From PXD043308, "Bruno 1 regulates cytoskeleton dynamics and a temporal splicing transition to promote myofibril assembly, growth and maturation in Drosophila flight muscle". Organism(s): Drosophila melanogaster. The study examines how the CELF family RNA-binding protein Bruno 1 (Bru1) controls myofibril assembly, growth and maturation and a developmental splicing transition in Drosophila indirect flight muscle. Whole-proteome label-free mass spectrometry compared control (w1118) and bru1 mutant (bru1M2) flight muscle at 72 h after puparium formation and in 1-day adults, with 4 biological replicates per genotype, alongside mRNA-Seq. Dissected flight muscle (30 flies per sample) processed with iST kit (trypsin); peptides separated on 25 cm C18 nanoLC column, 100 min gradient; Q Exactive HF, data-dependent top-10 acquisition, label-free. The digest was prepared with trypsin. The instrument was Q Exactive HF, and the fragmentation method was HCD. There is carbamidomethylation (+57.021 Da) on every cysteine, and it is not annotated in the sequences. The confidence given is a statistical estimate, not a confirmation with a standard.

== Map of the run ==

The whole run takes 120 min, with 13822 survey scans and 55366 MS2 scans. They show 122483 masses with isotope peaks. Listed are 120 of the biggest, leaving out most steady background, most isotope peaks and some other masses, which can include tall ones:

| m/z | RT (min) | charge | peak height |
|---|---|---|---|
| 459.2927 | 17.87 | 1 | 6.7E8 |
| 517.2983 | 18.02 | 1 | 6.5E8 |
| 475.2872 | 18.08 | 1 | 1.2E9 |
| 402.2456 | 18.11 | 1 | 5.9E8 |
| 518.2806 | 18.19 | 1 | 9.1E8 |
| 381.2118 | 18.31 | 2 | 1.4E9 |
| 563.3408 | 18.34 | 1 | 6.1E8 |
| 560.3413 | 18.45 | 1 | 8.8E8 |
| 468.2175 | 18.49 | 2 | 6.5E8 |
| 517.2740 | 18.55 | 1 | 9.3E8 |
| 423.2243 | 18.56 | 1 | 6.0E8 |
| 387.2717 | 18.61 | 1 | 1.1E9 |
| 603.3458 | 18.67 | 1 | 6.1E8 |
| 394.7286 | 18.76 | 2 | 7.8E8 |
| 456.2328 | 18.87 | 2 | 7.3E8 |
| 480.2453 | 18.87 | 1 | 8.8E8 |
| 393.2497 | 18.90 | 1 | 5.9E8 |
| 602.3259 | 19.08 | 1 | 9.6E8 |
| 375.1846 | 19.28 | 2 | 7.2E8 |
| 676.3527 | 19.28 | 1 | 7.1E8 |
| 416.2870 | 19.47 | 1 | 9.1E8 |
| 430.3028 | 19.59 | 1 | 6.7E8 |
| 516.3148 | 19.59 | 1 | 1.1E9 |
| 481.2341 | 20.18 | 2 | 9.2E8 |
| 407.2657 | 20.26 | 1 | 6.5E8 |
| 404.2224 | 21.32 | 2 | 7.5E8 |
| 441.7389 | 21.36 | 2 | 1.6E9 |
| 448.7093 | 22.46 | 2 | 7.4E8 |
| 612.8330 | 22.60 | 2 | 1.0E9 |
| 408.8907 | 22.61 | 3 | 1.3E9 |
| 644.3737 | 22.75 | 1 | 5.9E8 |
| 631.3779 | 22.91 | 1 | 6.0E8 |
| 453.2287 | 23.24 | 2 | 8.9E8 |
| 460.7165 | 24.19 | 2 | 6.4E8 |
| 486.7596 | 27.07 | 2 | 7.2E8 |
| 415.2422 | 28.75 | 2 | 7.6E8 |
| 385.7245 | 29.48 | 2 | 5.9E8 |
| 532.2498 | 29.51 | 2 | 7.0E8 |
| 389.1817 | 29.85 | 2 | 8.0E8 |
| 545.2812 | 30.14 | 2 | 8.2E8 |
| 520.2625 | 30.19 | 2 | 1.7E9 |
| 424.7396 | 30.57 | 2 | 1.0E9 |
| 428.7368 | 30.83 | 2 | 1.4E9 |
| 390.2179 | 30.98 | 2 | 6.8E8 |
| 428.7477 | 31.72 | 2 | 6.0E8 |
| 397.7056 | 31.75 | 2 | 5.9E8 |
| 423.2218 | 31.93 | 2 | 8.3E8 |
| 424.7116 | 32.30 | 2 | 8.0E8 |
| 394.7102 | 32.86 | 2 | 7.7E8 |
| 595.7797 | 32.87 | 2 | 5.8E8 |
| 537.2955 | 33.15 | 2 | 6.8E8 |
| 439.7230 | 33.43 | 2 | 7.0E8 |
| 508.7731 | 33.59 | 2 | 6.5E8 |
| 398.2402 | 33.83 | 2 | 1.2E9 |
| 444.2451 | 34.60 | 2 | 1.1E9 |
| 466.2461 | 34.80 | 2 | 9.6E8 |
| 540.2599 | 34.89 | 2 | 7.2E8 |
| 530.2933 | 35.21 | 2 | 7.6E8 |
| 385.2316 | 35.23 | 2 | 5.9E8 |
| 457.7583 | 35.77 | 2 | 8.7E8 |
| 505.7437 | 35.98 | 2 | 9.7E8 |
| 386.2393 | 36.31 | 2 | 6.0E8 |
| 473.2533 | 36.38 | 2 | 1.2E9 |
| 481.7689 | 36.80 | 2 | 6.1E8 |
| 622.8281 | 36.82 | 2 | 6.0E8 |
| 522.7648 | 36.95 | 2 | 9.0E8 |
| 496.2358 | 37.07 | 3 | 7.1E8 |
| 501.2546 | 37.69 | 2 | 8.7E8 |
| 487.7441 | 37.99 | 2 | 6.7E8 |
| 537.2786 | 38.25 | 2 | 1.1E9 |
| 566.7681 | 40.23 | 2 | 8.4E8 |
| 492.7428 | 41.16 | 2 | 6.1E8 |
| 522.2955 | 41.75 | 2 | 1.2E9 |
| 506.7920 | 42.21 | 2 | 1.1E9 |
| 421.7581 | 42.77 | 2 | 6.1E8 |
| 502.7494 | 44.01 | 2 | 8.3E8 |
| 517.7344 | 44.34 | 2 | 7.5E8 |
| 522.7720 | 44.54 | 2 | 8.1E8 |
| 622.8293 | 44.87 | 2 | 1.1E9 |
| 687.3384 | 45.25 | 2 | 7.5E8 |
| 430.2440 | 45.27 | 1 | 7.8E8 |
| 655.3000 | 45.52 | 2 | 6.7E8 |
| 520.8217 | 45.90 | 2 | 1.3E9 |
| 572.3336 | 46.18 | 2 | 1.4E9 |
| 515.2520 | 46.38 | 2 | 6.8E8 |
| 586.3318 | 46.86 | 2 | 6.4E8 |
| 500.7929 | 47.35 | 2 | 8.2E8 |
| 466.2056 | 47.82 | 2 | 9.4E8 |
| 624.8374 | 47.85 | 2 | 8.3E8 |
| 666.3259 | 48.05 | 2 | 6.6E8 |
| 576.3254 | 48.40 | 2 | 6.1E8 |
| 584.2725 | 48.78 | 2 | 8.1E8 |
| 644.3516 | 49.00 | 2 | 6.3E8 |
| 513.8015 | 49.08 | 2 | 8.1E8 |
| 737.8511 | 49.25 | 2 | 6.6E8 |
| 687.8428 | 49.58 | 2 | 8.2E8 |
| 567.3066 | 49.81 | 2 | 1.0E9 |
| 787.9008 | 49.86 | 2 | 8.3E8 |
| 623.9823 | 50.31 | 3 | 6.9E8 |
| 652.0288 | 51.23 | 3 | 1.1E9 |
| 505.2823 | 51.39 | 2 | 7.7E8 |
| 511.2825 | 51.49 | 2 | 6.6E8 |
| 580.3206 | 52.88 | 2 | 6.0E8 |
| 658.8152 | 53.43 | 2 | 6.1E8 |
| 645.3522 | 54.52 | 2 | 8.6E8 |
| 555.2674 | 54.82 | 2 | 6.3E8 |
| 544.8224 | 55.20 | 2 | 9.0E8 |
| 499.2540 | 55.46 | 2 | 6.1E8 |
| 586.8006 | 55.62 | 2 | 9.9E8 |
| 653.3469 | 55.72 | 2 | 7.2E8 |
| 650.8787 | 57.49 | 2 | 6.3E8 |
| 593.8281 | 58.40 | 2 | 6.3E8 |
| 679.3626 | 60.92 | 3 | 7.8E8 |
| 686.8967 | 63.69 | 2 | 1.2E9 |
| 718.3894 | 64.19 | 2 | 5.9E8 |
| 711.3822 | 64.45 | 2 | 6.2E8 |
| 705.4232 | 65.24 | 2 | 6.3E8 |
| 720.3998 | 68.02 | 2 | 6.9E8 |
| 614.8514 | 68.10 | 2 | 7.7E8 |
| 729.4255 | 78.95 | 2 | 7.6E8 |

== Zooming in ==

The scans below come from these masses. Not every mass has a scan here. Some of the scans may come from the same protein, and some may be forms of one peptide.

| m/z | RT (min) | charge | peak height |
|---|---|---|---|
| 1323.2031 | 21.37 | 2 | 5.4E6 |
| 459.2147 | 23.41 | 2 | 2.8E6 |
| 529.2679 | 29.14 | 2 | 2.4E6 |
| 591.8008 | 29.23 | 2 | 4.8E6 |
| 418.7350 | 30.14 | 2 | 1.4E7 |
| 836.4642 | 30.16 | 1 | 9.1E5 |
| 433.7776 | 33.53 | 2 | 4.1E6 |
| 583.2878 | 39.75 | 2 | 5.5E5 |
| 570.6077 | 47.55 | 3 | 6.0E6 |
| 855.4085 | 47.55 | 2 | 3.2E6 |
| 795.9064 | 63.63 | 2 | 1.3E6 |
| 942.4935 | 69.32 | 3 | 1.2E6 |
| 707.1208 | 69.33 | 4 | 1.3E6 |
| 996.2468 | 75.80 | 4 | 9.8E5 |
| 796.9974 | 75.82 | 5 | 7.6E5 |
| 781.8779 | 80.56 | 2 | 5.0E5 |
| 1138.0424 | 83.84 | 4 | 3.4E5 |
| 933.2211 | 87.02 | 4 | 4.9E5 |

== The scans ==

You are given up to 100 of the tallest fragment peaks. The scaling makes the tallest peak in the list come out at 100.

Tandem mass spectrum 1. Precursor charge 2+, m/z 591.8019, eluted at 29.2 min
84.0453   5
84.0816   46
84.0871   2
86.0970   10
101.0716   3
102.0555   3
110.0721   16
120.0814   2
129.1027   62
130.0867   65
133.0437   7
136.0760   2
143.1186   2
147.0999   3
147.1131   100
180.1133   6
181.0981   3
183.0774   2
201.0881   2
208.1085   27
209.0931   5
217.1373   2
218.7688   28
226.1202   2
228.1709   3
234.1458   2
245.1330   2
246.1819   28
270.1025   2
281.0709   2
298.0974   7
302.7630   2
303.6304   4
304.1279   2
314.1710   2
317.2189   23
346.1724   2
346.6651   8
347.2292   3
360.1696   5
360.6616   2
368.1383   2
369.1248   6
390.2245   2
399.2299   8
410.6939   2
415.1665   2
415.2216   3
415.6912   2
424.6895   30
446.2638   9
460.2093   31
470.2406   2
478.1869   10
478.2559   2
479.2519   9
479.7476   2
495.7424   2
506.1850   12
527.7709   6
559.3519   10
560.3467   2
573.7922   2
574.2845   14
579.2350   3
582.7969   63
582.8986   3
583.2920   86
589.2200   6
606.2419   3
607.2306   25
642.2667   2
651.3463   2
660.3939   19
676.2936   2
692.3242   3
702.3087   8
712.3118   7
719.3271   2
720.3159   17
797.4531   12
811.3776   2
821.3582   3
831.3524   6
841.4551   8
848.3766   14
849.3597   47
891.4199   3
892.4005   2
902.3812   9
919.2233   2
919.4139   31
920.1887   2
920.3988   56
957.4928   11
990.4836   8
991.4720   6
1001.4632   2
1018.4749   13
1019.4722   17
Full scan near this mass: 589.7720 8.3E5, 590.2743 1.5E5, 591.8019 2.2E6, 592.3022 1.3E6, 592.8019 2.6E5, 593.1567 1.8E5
Matched peaks: 84.0453 = immonium E-H2O, 84.0816 = immonium K-NH3, 86.0970 = immonium L/I, 101.0716 = a1, 102.0555 = immonium E, 110.0721 = immonium H, 129.1027 = y1-H2O, 130.0867 = y1-NH3, 133.0437 = immonium C(cam), 147.1131 = y1, 183.0774 = EA-H2O internal, 201.0881 = EA internal, 208.1085 = b2-H2O, 209.0931 = b2-NH3, 226.1202 = b2, 228.1709 = y2-H2O, 246.1819 = y2, 270.1025 = CH-CO internal, 298.0974 = CH internal, 303.6304 = b5-H2O 2+, 314.1710 = LEA internal, 317.2189 = y3, 360.1696 = b6-H2O 2+, 360.6616 = b6-NH3 2+, 368.1383 = b3-H2O, 369.1248 = b3-NH3, 390.2245 = y7-H2O 2+, 399.2299 = y7 2+, 415.2216 = TLEA internal, 424.6895 = b7-H2O 2+, 446.2638 = y4, 460.2093 = b8-H2O 2+, 470.2406 = y8-H2O 2+, 479.2519 = y8 2+, 506.1850 = b4-NH3, 527.7709 = y9 2+, 559.3519 = y5, 582.7969 = p-H2O 2+, 583.2920 = p-NH3 2+, 606.2419 = b5-H2O, 607.2306 = b5-NH3, 660.3939 = y6, 719.3271 = b6-H2O, 720.3159 = b6-NH3, 797.4531 = y7, 848.3766 = b7-H2O, 849.3597 = b7-NH3, 919.4139 = b8-H2O, 920.3988 = b8-NH3, 957.4928 = y8, 1018.4749 = b9-H2O, 1019.4722 = b9-NH3
Top hit: QPCHTLEAVK [confident, 99%]
From: Probable phenylalanine--tRNA ligase, mitochondrial (PheRS-m, O16129)

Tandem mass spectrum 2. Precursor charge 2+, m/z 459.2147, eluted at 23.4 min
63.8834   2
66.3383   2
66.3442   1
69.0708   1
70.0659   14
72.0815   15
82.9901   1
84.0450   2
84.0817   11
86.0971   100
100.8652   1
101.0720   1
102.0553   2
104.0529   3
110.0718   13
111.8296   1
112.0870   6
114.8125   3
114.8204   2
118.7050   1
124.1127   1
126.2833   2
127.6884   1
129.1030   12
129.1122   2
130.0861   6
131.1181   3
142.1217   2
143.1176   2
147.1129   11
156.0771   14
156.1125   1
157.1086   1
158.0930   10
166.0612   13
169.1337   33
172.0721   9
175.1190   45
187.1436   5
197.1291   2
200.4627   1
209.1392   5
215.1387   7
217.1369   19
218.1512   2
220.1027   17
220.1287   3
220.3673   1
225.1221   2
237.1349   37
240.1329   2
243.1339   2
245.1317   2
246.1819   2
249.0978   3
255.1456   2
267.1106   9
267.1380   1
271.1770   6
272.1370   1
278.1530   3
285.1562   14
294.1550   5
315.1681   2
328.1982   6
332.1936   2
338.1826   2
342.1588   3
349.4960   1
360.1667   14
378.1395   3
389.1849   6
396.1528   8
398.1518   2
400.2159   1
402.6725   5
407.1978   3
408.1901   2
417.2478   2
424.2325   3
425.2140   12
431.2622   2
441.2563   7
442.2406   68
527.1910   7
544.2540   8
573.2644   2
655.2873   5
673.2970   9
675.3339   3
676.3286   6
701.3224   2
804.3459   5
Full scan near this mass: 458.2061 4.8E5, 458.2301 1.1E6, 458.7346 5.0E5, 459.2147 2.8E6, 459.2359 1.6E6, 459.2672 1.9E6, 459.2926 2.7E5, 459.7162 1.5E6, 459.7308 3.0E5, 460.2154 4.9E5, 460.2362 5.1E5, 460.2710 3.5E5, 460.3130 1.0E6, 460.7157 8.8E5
Matched peaks: 84.0450 = immonium E-H2O, 84.0817 = immonium K-NH3, 86.0971 = immonium L/I, 102.0553 = immonium E, 104.0529 = immonium M, 110.0718 = immonium H, 129.1030 = y1-H2O, 130.0861 = y1-NH3, 147.1129 = y1, 217.1369 = a2, 245.1317 = b2, 278.1530 = y2, 378.1395 = EHE-H2O internal, 389.1849 = y3-H2O, 396.1528 = EHE internal, 398.1518 = MEH internal, 402.6725 = y6 2+, 407.1978 = y3, 527.1910 = MEHE internal, 544.2540 = y4, 655.2873 = y5-H2O, 673.2970 = y5
Top hit: LMEHEMK [confident, 99%]
From: Probable phenylalanine--tRNA ligase, mitochondrial (PheRS-m, O16129)

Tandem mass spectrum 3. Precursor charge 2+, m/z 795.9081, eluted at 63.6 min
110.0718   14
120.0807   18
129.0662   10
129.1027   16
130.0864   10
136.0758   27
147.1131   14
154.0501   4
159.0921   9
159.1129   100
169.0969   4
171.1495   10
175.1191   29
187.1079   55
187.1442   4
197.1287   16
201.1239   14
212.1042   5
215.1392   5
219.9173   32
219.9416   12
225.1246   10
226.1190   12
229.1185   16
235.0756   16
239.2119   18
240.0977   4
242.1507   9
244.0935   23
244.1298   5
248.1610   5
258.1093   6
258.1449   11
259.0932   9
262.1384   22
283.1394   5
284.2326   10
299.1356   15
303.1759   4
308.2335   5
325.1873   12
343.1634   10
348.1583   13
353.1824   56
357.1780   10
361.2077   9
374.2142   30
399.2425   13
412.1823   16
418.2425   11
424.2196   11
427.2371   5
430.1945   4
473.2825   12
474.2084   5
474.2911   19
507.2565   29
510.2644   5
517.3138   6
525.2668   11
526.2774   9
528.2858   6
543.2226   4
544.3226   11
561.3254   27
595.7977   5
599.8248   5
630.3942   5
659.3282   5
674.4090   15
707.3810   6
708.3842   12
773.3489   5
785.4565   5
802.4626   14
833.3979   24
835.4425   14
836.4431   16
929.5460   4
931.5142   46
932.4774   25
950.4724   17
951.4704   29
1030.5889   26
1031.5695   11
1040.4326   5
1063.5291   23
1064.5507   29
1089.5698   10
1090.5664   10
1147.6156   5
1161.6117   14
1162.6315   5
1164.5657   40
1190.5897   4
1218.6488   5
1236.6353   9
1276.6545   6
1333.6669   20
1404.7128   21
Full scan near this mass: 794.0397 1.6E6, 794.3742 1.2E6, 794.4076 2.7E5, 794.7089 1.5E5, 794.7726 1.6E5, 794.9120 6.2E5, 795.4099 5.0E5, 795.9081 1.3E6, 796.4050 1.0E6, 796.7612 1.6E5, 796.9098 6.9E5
Matched peaks: 129.1027 = y1-H2O, 130.0864 = y1-NH3, 147.1131 = y1, 159.1129 = a2, 169.0969 = b2-H2O, 187.1079 = b2, 244.0935 = AGD internal, 244.1298 = y2-H2O, 258.1449 = b3, 262.1384 = y2, 343.1634 = VAGD internal, 357.1780 = VEQ internal, 361.2077 = y3, 412.1823 = b5-H2O, 430.1945 = b5, 474.2911 = y4, 543.2226 = b6-H2O, 561.3254 = y5, 674.4090 = y6, 802.4626 = y7, 931.5142 = y8, 1030.5889 = y9, 1161.6117 = y10, 1276.6545 = y11, 1333.6669 = y12, 1404.7128 = y13
Top hit: SVAGDMVEQISLVDK [confident, 99%]
From: Probable phenylalanine--tRNA ligase, mitochondrial (PheRS-m, O16129)

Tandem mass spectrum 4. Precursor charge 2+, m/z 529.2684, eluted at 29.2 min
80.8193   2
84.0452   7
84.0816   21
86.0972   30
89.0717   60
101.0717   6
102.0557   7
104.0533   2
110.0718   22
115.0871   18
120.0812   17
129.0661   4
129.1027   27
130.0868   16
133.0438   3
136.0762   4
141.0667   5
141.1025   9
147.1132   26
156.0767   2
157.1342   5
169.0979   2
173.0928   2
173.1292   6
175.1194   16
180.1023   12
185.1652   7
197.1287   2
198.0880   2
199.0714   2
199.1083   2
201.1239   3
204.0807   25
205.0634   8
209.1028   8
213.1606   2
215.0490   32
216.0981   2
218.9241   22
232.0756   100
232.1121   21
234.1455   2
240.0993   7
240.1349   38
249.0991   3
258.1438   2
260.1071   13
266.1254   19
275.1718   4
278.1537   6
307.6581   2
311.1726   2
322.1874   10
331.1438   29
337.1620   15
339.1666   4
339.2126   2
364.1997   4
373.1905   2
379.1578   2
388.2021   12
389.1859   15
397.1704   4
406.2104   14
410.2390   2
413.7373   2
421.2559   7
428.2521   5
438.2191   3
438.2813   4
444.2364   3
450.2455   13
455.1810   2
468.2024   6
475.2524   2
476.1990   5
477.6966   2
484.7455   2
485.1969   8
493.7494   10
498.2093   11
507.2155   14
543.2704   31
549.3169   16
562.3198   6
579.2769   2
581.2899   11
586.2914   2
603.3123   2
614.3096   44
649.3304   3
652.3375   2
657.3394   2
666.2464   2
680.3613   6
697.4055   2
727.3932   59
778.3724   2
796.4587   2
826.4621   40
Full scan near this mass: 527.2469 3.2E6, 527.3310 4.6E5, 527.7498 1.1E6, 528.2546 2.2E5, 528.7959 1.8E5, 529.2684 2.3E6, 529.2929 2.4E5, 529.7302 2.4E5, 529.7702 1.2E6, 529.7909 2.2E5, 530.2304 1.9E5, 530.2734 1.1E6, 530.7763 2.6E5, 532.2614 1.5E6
Matched peaks: 84.0452 = immonium Q-NH3, 84.0816 = immonium K-NH3, 86.0972 = immonium L/I, 101.0717 = immonium Q, 104.0533 = immonium M, 110.0718 = immonium H, 129.1027 = y1-H2O, 130.0868 = y1-NH3, 133.0438 = immonium C(cam), 147.1132 = y1, 185.1652 = VL-CO internal, 204.0807 = a2, 209.1028 = AH internal, 213.1606 = VL internal, 232.0756 = b2, 232.1121 = CV-CO internal, 260.1071 = CV internal, 266.1254 = HQ internal, 278.1537 = y2, 307.6581 = y5 2+, 322.1874 = LAH internal, 331.1438 = b3, 337.1620 = AHQ internal, 364.1997 = y6 2+, 373.1905 = CVL internal, 388.2021 = y3-H2O, 389.1859 = y3-NH3, 406.2104 = y3, 413.7373 = y7 2+, 421.2559 = VLAH internal, 450.2455 = LAHQ internal, 468.2024 = AHQM internal, 493.7494 = y8 2+, 543.2704 = y4, 614.3096 = y5, 727.3932 = y6, 826.4621 = y7
Top hit: ACVLAHQMK [confident, 99%]
From: dihydropyrimidinase (CRMP, D3YE81)

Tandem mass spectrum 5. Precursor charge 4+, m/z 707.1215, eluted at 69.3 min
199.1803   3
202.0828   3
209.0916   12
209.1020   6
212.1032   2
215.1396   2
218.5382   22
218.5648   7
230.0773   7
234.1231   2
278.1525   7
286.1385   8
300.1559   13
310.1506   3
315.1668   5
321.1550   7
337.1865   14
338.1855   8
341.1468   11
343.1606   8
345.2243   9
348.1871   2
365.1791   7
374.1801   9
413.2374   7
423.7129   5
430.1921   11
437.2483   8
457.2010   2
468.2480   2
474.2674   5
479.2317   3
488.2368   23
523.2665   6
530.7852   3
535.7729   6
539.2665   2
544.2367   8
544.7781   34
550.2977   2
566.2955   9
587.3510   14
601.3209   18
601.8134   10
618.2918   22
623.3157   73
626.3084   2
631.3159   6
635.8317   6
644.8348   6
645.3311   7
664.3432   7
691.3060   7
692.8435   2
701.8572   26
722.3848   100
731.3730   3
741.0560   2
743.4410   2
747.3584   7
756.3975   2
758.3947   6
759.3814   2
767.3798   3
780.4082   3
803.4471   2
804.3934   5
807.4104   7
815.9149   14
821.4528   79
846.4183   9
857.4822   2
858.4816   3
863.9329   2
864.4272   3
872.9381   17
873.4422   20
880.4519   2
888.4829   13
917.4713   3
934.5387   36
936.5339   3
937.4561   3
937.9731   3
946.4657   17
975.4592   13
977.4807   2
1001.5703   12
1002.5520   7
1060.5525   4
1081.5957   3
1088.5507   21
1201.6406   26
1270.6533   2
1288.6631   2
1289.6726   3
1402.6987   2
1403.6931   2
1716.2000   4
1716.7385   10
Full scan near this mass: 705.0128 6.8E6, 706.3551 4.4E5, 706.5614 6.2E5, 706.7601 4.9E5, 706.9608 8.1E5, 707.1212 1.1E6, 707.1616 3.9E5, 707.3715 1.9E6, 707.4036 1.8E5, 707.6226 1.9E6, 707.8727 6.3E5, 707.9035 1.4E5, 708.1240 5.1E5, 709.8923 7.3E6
Matched peaks: 202.0828 = SGG internal, 209.1020 = b2, 230.0773 = DN internal, 286.1385 = GLD internal, 310.1506 = b3, 315.1668 = ISGG internal, 321.1550 = y2-NH3, 338.1855 = y2, 343.1606 = LDN internal, 365.1791 = b7-H2O 2+, 374.1801 = b7 2+, 423.7129 = b8 2+, 437.2483 = y3, 468.2480 = b14 3+, 479.2317 = b9-H2O 2+, 488.2368 = b9 2+, 535.7729 = b10-H2O 2+, 544.7781 = b10 2+, 566.2955 = y4, 601.3209 = b11 2+, 623.3157 = y5, 631.3159 = b18 3+, 635.8317 = b12-H2O 2+, 644.8348 = b12 2+, 645.3311 = b12 2+ iso1, 664.3432 = b13-H2O 2+, 692.8435 = b14-H2O 2+, 701.8572 = b14 2+, 722.3848 = y6, 747.3584 = b7, 758.3947 = b15 2+, 803.4471 = y7-H2O, 804.3934 = y15-NH3 2+, 807.4104 = b16-NH3 2+, 815.9149 = b16 2+, 821.4528 = y7, 846.4183 = b8, 863.9329 = b17-H2O 2+, 864.4272 = b17-NH3 2+, 872.9381 = b17 2+, 873.4422 = b17 2+ iso1, 934.5387 = y8, 937.4561 = b18-H2O 2+, 946.4657 = b18 2+, 975.4592 = b9, 1060.5525 = a10, 1081.5957 = y9, 1088.5507 = b10, 1201.6406 = b11, 1270.6533 = b12-H2O, 1288.6631 = b12, 1289.6726 = b12 iso1, 1402.6987 = b14, 1403.6931 = b14 iso1
Top hit: AHTTAHQVELISGGLDNFLVVGEVYR [confident, 99%]
From: Probable phenylalanine--tRNA ligase, mitochondrial (PheRS-m, O16129)

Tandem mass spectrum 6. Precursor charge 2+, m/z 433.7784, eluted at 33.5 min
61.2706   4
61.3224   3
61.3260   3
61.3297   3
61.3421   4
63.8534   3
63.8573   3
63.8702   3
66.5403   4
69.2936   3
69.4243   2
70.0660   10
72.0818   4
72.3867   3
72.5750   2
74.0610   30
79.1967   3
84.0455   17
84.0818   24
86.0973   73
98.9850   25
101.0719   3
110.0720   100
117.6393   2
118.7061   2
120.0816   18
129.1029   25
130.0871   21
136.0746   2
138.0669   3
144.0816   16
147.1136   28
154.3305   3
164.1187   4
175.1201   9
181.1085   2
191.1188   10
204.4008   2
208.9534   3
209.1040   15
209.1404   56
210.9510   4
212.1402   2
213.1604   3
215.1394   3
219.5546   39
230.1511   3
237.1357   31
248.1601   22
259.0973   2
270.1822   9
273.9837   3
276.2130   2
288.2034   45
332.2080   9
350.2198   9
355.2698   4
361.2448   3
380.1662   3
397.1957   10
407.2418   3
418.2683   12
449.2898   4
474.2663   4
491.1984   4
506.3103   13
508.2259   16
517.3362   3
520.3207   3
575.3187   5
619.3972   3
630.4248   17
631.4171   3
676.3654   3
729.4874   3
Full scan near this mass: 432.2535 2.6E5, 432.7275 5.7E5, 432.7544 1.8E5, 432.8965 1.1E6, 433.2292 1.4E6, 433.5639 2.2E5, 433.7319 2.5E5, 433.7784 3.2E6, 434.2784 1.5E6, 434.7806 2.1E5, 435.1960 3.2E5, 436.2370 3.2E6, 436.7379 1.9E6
Matched peaks: 72.0818 = immonium V, 74.0610 = immonium T, 84.0818 = immonium K-NH3, 86.0973 = immonium L/I, 110.0720 = immonium H, 129.1029 = y1-H2O, 130.0871 = y1-NH3, 147.1136 = y1, 209.1404 = a2, 213.1604 = VL internal, 215.1394 = LT internal, 230.1511 = y2-H2O, 237.1357 = b2, 248.1601 = y2, 270.1822 = LVG internal, 332.2080 = b3-H2O, 350.2198 = b3, 361.2448 = y3, 418.2683 = y4, 449.2898 = b4, 506.3103 = b5, 517.3362 = y5, 619.3972 = b6, 630.4248 = y6, 729.4874 = y7
Top hit: HVLVGLTK [confident, 99%]
From: Probable phenylalanine--tRNA ligase, mitochondrial (PheRS-m, O16129)
Further peaks fit a co-eluting peptide: HANGQITTADLR (3+), giving 175.1201 = y1, 209.1040 = b2, 288.2034 = y2, 380.1662 = b4, 474.2663 = y4, 508.2259 = b5, 575.3187 = y5, 676.3654 = y6

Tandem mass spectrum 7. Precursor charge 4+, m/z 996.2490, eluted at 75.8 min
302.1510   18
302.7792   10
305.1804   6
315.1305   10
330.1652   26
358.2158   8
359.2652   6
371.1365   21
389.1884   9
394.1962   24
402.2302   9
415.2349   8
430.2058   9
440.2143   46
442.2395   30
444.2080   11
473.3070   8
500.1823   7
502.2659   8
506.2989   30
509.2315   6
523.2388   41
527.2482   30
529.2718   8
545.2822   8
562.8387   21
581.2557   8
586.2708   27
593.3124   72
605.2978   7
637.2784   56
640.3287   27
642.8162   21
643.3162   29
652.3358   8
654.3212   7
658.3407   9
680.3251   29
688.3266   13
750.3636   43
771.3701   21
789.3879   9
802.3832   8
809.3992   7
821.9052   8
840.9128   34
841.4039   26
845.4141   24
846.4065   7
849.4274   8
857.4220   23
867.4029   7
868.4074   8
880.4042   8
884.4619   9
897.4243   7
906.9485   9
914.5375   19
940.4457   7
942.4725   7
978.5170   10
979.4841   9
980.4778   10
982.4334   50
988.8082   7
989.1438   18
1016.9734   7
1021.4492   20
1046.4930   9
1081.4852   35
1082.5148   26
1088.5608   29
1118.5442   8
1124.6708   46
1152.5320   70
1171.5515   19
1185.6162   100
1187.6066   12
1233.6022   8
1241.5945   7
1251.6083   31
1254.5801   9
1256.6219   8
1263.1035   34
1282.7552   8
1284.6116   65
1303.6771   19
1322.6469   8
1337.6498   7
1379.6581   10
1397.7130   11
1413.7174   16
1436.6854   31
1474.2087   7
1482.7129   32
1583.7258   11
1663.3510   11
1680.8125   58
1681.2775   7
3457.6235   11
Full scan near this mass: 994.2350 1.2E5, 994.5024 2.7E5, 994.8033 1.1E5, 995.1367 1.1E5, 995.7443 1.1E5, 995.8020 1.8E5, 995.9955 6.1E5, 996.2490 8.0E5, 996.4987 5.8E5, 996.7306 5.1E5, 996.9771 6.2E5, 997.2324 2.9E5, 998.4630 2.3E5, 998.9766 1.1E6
Matched peaks: 302.1510 = GLM internal, 305.1804 = y3, 330.1652 = b3, 358.2158 = LMI internal, 389.1884 = SGLM internal, 415.2349 = GLMI internal, 430.2058 = PFGGA internal, 440.2143 = PGGID internal, 442.2395 = y4, 527.2482 = b6-H2O, 605.2978 = y5, 640.3287 = b7-H2O, 658.3407 = b7, 771.3701 = b8-H2O, 789.3879 = b8, 840.9128 = y16 2+, 867.4029 = y7, 868.4074 = y7 iso1, 884.4619 = b9-H2O, 982.4334 = y8, 988.8082 = y28 3+, 989.1438 = y28 3+ iso1, 1081.4852 = y9, 1152.5320 = y10, 1233.6022 = y11-H2O, 1251.6083 = y11, 1254.5801 = y23-NH3 2+, 1263.1035 = y23 2+, 1322.6469 = y12, 1379.6581 = y13, 1436.6854 = y14, 1474.2087 = y28-NH3 2+, 1482.7129 = y28 2+, 1583.7258 = y15, 1680.8125 = y16
Top hit: TIDASGLMIIPGGIDPHTHMQLPFGGAVAVDDFYHGTK via the M+3 peak [fairly confident, 90%]
From: dihydropyrimidinase (CRMP, D3YE81)

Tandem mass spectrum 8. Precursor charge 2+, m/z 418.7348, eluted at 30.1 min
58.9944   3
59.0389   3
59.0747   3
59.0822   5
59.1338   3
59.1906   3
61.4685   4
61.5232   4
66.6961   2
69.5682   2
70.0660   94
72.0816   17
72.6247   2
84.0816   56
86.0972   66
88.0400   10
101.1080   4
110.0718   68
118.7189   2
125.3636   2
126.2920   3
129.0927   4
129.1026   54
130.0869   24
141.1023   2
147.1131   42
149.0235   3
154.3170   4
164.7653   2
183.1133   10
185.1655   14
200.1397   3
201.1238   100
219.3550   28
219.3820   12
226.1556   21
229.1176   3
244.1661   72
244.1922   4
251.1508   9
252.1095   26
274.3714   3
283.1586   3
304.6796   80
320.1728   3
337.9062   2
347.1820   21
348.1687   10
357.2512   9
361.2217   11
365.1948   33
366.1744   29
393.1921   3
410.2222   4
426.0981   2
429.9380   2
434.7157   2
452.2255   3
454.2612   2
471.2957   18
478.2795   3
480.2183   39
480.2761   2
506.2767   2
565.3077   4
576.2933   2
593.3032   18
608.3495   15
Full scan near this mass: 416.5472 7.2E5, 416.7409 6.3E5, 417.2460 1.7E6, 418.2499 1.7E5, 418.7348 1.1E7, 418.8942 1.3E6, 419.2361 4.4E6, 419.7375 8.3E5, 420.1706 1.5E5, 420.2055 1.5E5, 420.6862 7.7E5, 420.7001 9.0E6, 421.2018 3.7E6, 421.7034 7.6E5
Matched peaks: 70.0660 = immonium P, 84.0816 = immonium K-NH3, 86.0972 = immonium L/I, 88.0400 = a1, 101.1080 = immonium K, 110.0718 = immonium H, 129.1026 = y1-H2O, 130.0869 = y1-NH3, 147.1131 = y1, 201.1238 = a2, 226.1556 = y2-H2O, 229.1176 = b2, 244.1661 = y2, 251.1508 = LH internal, 252.1095 = HN internal, 304.6796 = y5 2+, 348.1687 = b3-H2O, 357.2512 = y3, 361.2217 = y6 2+, 365.1948 = LHN internal, 366.1744 = b3, 410.2222 = p-NH3 2+, 452.2255 = a4, 454.2612 = y4-NH3, 471.2957 = y4, 478.2795 = LHNL internal, 480.2183 = b4, 565.3077 = a5, 593.3032 = b5, 608.3495 = y5
Top hit: DLHNLPK [confident, 99%]
From: Probable phenylalanine--tRNA ligase, mitochondrial (PheRS-m, O16129)

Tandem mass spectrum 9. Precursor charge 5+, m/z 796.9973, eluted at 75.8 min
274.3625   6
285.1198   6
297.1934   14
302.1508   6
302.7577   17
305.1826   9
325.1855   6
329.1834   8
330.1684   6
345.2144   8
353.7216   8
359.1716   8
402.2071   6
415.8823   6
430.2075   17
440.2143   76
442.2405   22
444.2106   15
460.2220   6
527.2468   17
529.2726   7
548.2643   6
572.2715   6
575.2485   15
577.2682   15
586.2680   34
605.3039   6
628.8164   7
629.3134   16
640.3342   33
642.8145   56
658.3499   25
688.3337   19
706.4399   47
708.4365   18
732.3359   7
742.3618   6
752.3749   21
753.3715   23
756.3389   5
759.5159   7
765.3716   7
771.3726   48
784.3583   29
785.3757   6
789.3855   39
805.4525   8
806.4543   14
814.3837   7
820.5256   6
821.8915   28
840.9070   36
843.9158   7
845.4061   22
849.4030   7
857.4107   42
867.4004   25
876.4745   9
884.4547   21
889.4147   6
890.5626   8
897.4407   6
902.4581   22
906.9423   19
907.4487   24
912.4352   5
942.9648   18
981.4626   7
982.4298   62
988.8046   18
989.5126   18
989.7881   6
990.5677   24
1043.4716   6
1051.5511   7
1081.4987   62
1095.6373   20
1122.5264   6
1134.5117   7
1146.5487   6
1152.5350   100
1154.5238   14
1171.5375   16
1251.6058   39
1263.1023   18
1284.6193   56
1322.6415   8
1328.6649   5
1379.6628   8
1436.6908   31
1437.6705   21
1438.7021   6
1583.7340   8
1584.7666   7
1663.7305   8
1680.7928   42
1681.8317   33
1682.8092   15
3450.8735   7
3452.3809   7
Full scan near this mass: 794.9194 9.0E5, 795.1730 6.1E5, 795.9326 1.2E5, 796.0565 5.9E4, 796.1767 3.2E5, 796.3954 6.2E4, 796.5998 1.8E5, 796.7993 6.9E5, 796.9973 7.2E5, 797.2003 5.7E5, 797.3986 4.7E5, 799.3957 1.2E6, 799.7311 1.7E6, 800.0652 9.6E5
Matched peaks: 302.1508 = PFG internal, 305.1826 = y3, 325.1855 = IPGG internal, 329.1834 = ASGL internal, 330.1684 = b3, 359.1716 = PFGG internal, 430.2075 = PFGGA internal, 440.2143 = PGGID internal, 442.2405 = y4, 527.2468 = b6-H2O, 605.3039 = y5, 640.3342 = b7-H2O, 658.3499 = b7, 752.3749 = y6, 753.3715 = y6 iso1, 771.3726 = b8-H2O, 789.3855 = b8, 840.9070 = y16 2+, 849.4030 = y7-H2O, 867.4004 = y7, 884.4547 = b9-H2O, 897.4407 = y17 2+, 902.4581 = b9, 982.4298 = y8, 988.8046 = y28 3+, 1081.4987 = y9, 1134.5117 = y10-H2O, 1152.5350 = y10, 1251.6058 = y11, 1263.1023 = y23 2+, 1322.6415 = y12, 1379.6628 = y13, 1436.6908 = y14, 1583.7340 = y15, 1680.7928 = y16
Top hit: TIDASGLMIIPGGIDPHTHMQLPFGGAVAVDDFYHGTK via the M+2 peak [fairly confident, 95%]
From: dihydropyrimidinase (CRMP, D3YE81)

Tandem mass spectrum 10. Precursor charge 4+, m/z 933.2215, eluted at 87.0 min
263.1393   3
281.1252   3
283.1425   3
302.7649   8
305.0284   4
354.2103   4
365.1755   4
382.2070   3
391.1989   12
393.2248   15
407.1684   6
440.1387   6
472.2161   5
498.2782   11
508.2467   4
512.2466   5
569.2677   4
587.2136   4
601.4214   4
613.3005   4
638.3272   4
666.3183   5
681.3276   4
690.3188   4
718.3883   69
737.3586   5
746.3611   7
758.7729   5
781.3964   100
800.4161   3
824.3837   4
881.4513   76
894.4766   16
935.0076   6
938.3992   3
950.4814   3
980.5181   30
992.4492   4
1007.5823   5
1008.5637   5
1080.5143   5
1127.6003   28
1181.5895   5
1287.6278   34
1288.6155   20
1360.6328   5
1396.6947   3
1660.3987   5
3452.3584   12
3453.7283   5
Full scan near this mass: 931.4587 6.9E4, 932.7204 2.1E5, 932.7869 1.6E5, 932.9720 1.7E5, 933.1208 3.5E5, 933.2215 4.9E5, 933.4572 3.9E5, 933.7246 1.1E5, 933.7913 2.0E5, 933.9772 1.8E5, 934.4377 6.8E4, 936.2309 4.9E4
Matched peaks: 354.2103 = a4, 365.1755 = b4-NH3, 382.2070 = b4, 391.1989 = y7 2+, 498.2782 = y4, 512.2466 = b5-NH3, 613.3005 = y5, 781.3964 = y7, 894.4766 = y8
Top hit: GNPLFSVYDQMNPVVTVQQNFDNLLIPADHVSR via the M+2 peak [tentative, 50%]
From: Probable phenylalanine--tRNA ligase, mitochondrial (PheRS-m, O16129), if the peptide is right

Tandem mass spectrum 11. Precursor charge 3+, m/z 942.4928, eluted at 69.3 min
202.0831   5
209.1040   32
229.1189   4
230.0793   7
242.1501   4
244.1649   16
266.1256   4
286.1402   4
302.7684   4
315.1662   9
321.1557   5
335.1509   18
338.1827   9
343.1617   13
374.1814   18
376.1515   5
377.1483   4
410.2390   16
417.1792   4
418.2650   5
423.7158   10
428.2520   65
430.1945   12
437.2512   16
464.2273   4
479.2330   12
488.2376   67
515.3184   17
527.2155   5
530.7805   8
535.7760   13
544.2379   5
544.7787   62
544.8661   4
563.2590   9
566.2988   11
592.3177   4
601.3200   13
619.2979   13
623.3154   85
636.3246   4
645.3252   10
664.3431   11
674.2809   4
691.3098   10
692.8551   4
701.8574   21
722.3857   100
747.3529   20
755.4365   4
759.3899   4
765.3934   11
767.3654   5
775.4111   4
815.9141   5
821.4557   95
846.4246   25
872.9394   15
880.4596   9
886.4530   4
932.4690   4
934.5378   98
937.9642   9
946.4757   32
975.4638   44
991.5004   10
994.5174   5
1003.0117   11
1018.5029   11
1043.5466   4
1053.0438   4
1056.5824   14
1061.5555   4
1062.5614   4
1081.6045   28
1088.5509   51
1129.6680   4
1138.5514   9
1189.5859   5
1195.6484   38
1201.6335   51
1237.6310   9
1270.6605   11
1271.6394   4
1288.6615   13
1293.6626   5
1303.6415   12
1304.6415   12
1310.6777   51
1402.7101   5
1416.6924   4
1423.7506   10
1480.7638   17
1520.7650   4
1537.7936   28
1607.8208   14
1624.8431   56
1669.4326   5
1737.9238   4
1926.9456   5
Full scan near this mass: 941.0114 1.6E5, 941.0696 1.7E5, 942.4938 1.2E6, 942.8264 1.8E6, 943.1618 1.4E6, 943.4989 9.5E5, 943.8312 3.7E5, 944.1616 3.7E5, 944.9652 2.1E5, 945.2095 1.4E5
The same neutral mass as scan 5, in a different charge state and at about the same time. Shared peaks include that scan's y2, y3, y4, y5, y6, y7, y8 and y9.
Matched peaks: 202.0831 = SGG internal, 209.1040 = b2, 229.1189 = VE internal, 230.0793 = DN internal, 266.1256 = HQ internal, 286.1402 = GLD internal, 315.1662 = ISGG internal, 321.1557 = y2-NH3, 338.1827 = y2, 343.1617 = LDN internal, 374.1814 = b7 2+, 377.1483 = DNF internal, 423.7158 = b8 2+, 437.2512 = y3, 464.2273 = b5-H2O, 479.2330 = b9-H2O 2+, 488.2376 = b9 2+, 535.7760 = b10-H2O 2+, 544.7787 = b10 2+, 566.2988 = y4, 592.3177 = b11-H2O 2+, 601.3200 = b11 2+, 619.2979 = b6, 623.3154 = y5, 636.3246 = b12-NH3 2+, 664.3431 = b13-H2O 2+, 692.8551 = b14-H2O 2+, 701.8574 = b14 2+, 722.3857 = y6, 747.3529 = b7, 815.9141 = b16 2+, 821.4557 = y7, 846.4246 = b8, 872.9394 = b17 2+, 934.5378 = y8, 937.9642 = b18-NH3 2+, 946.4757 = b18 2+, 975.4638 = b9, 1003.0117 = b19 2+, 1043.5466 = b20-H2O 2+, 1081.6045 = y9, 1088.5509 = b10, 1195.6484 = y10, 1201.6335 = b11, 1270.6605 = b12-H2O, 1271.6394 = b12-NH3, 1288.6615 = b12, 1293.6626 = y11-NH3, 1310.6777 = y11, 1402.7101 = b14, 1423.7506 = y12, 1520.7650 = y14-NH3, 1537.7936 = y14, 1607.8208 = y15-NH3, 1624.8431 = y15, 1737.9238 = y16
Top hit: AHTTAHQVELISGGLDNFLVVGEVYR [confident, 99%]
From: Probable phenylalanine--tRNA ligase, mitochondrial (PheRS-m, O16129)
Further peaks fit a co-eluting peptide: TAAIHAEAPEFVQM(ox)SVEQEILVTGIK (3+), giving 418.2650 = y4, 765.3934 = b8, 1138.5514 = b11, 1237.6310 = b12

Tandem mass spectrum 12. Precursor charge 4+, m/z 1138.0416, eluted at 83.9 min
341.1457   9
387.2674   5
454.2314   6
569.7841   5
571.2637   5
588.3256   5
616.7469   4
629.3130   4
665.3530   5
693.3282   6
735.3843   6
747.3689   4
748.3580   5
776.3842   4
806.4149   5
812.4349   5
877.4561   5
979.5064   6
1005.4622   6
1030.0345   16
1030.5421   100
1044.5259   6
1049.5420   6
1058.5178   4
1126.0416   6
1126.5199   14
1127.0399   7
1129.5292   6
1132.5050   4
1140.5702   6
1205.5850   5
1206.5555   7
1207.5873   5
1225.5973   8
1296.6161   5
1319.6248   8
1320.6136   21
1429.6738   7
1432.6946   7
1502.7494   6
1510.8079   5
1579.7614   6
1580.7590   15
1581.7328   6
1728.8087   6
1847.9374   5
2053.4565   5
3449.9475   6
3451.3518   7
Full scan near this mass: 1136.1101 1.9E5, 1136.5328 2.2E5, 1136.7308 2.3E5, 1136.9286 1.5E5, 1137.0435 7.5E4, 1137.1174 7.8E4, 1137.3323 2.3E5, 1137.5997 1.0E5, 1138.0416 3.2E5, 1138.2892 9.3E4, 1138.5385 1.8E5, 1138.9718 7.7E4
Matched peaks: 387.2674 = y3, 569.7841 = y9 2+, 665.3530 = y5, 812.4349 = y6, 1126.0416 = b18 2+, 1205.5850 = y21 2+, 1207.5873 = b31 3+, 1225.5973 = y10, 1429.6738 = y12, 1579.7614 = b27-NH3 2+
Top hit: YKPISHYPQCTNDLSFWLPQDIEVDAGFSPNDFYDLVR via the M+2 peak [tentative, 50%]; YKPISHYPQCTN(deam)DLSFWLPQDIEVDAGFSPNDFYDLVR via the M+1 peak [doubtful, 5%]
Either deamidation, or the instrument picked a heavier isotope.
From: Probable phenylalanine--tRNA ligase, mitochondrial (PheRS-m, O16129), if the peptide is right

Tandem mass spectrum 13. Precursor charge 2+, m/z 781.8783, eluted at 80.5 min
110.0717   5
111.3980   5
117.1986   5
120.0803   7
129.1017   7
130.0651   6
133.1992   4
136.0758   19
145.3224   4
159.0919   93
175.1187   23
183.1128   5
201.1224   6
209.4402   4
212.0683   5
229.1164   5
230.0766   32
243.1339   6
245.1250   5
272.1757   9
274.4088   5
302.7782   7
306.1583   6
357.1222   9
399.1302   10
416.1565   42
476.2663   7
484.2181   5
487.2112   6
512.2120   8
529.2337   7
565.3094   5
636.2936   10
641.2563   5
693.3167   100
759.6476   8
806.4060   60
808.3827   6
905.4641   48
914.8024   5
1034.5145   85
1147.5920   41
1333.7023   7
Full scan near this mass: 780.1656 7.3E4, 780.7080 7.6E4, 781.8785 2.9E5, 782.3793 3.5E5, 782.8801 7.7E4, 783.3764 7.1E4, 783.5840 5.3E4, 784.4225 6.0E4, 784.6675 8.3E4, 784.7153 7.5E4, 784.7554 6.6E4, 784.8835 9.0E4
Matched peaks: 159.0919 = immonium W, 175.1187 = y1, 201.1224 = EV-CO internal, 212.0683 = b2-H2O, 229.1164 = EV internal, 230.0766 = b2, 243.1339 = LE internal, 306.1583 = y2, 399.1302 = b3-NH3, 416.1565 = b3, 476.2663 = y4, 512.2120 = b4-NH3, 529.2337 = b4, 636.2936 = y5, 641.2563 = b5-NH3, 693.3167 = y6, 806.4060 = y7, 905.4641 = y8, 1034.5145 = y9, 1147.5920 = y10
Top hit: DNWLEVLGCGIMR [confident, 99%]
From: Probable phenylalanine--tRNA ligase, mitochondrial (PheRS-m, O16129)

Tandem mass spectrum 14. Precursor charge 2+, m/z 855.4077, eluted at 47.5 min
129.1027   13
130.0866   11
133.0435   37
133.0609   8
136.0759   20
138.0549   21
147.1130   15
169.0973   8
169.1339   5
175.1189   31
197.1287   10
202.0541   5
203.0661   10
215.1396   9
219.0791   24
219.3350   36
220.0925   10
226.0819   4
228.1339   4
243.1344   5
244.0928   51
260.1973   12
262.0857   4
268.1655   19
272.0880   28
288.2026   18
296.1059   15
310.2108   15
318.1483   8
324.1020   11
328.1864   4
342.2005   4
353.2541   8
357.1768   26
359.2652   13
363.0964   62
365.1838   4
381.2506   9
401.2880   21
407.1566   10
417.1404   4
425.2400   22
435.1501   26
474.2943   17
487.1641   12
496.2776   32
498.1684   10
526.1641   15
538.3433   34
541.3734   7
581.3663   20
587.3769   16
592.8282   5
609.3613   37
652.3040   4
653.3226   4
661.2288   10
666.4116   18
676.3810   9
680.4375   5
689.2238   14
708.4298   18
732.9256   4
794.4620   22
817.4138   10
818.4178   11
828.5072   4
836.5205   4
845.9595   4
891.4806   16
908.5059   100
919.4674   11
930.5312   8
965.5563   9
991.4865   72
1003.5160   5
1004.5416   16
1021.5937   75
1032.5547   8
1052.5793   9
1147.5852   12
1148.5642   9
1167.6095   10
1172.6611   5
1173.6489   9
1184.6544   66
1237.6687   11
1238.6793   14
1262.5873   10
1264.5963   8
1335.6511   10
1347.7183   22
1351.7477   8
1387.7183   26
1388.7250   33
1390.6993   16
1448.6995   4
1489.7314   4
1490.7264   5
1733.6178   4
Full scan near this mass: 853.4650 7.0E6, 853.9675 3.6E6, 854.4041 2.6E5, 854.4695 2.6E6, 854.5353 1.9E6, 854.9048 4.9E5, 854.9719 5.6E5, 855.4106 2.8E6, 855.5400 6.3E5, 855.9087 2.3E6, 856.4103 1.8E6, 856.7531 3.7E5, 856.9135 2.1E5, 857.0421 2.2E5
Matched peaks: 133.0435 = immonium C(cam), 136.0759 = immonium Y, 175.1189 = y1, 203.0661 = b2, 288.2026 = y2, 363.0964 = b3, 401.2880 = y3, 487.1641 = CYY internal, 498.1684 = a4, 526.1641 = b4, 538.3433 = y4, 592.8282 = y9 2+, 661.2288 = a5, 666.4116 = y5, 689.2238 = b5, 794.4620 = y6, 891.4806 = y7-NH3, 908.5059 = y7, 1021.5937 = y8, 1184.6544 = y9, 1347.7183 = y10, 1490.7264 = y11-NH3
Top hit: SDCYYINQQHLLR [confident, 99%]
From: Probable phenylalanine--tRNA ligase, mitochondrial (PheRS-m, O16129)
Further peaks fit a co-eluting peptide: AM(ox)VQDGVPIEEAYNR (2+), giving 219.0791 = b2, 318.1483 = b3, 652.3040 = y5, 991.4865 = y8, 1489.7314 = y13

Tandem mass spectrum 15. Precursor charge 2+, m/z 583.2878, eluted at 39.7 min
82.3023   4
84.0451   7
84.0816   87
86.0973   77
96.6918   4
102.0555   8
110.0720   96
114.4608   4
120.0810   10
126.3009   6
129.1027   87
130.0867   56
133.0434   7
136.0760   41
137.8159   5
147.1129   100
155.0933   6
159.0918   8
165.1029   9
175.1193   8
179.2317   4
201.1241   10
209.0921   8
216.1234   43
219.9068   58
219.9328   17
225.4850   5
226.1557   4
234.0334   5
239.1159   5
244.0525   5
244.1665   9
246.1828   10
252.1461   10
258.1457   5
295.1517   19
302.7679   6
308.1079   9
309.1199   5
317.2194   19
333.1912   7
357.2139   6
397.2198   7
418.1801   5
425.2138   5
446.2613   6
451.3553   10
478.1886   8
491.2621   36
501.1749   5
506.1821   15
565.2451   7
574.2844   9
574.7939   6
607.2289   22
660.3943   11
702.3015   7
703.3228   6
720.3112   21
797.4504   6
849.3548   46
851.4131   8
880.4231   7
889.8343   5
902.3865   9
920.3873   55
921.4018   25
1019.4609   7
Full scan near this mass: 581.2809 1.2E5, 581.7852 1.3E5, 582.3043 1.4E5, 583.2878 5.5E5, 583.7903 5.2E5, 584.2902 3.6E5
Compared with scan 1, this peptide measures about 17.03 Da lighter. The peaks in common include scan 1's y1, y2, y3, y4, y6 and y7. Moved by the same mass: scan 1's b2 to 209.0921.
Matched peaks: 84.0451 = a1, 84.0816 = immonium K-NH3, 86.0973 = immonium L/I, 102.0555 = immonium E, 110.0720 = immonium H, 129.1027 = y1-H2O, 130.0867 = y1-NH3, 133.0434 = immonium C(cam), 147.1129 = y1, 209.0921 = b2, 239.1159 = HT internal, 246.1828 = y2, 317.2194 = y3, 446.2613 = y4, 478.1886 = a4, 506.1821 = b4, 574.2844 = p-H2O 2+, 607.2289 = b5, 660.3943 = y6, 702.3015 = b6-H2O, 720.3112 = b6, 797.4504 = y7, 849.3548 = b7, 902.3865 = b8-H2O, 920.3873 = b8, 1019.4609 = b9
Top hit: (pyro)-QPCHTLEAVK [confident, 99%]
From: Probable phenylalanine--tRNA ligase, mitochondrial (PheRS-m, O16129)

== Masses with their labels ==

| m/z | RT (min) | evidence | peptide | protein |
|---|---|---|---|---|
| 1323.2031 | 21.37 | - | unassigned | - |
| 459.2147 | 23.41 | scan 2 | LMEHEMK | PheRS-m |
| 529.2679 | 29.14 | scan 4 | ACVLAHQMK | CRMP |
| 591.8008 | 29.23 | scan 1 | QPCHTLEAVK | PheRS-m |
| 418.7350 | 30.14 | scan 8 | DLHNLPK | PheRS-m |
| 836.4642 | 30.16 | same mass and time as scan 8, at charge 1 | DLHNLPK | PheRS-m |
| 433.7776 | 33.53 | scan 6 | HVLVGLTK | PheRS-m |
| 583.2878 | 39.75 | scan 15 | (pyro)-QPCHTLEAVK | PheRS-m |
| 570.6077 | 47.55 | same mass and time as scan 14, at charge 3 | SDCYYINQQHLLR | PheRS-m |
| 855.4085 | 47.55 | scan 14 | SDCYYINQQHLLR | PheRS-m |
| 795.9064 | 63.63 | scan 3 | SVAGDMVEQISLVDK | PheRS-m |
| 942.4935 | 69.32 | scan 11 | AHTTAHQVELISGGLDNFLVVGEVYR | PheRS-m |
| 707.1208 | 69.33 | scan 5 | AHTTAHQVELISGGLDNFLVVGEVYR | PheRS-m |
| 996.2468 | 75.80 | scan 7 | TIDASGLMIIPGGIDPHTHMQLPFGGAVAVDDFYHGTK via the M+3 peak | CRMP |
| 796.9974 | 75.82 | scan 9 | TIDASGLMIIPGGIDPHTHMQLPFGGAVAVDDFYHGTK via the M+2 peak | CRMP |
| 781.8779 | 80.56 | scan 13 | DNWLEVLGCGIMR | PheRS-m |
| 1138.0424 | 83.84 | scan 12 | YKPISHYPQCTNDLSFWLPQDIEVDAGFSPNDFYDLVR via the M+2 peak (only a guess) | PheRS-m, if the peptide is right |
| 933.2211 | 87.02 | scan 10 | GNPLFSVYDQMNPVVTVQQNFDNLLIPADHVSR via the M+2 peak (only a guess) | PheRS-m, if the peptide is right |

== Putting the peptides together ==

- Scans 1, 2, 3, 5, 6, 8, 11, 13, 14 and 15: 8 peptides of Probable phenylalanine--tRNA ligase, mitochondrial (PheRS-m, O16129). These scans cover residues 126-164, 226-250, 281-293, 345-351 and 390-404 of its 453 residues. Scans 10 and 12 may belong here too.
- Scans 4, 7 and 9: 2 peptides of dihydropyrimidinase (CRMP, D3YE81). These scans cover residues 64-101 and 246-254 of its 589 residues.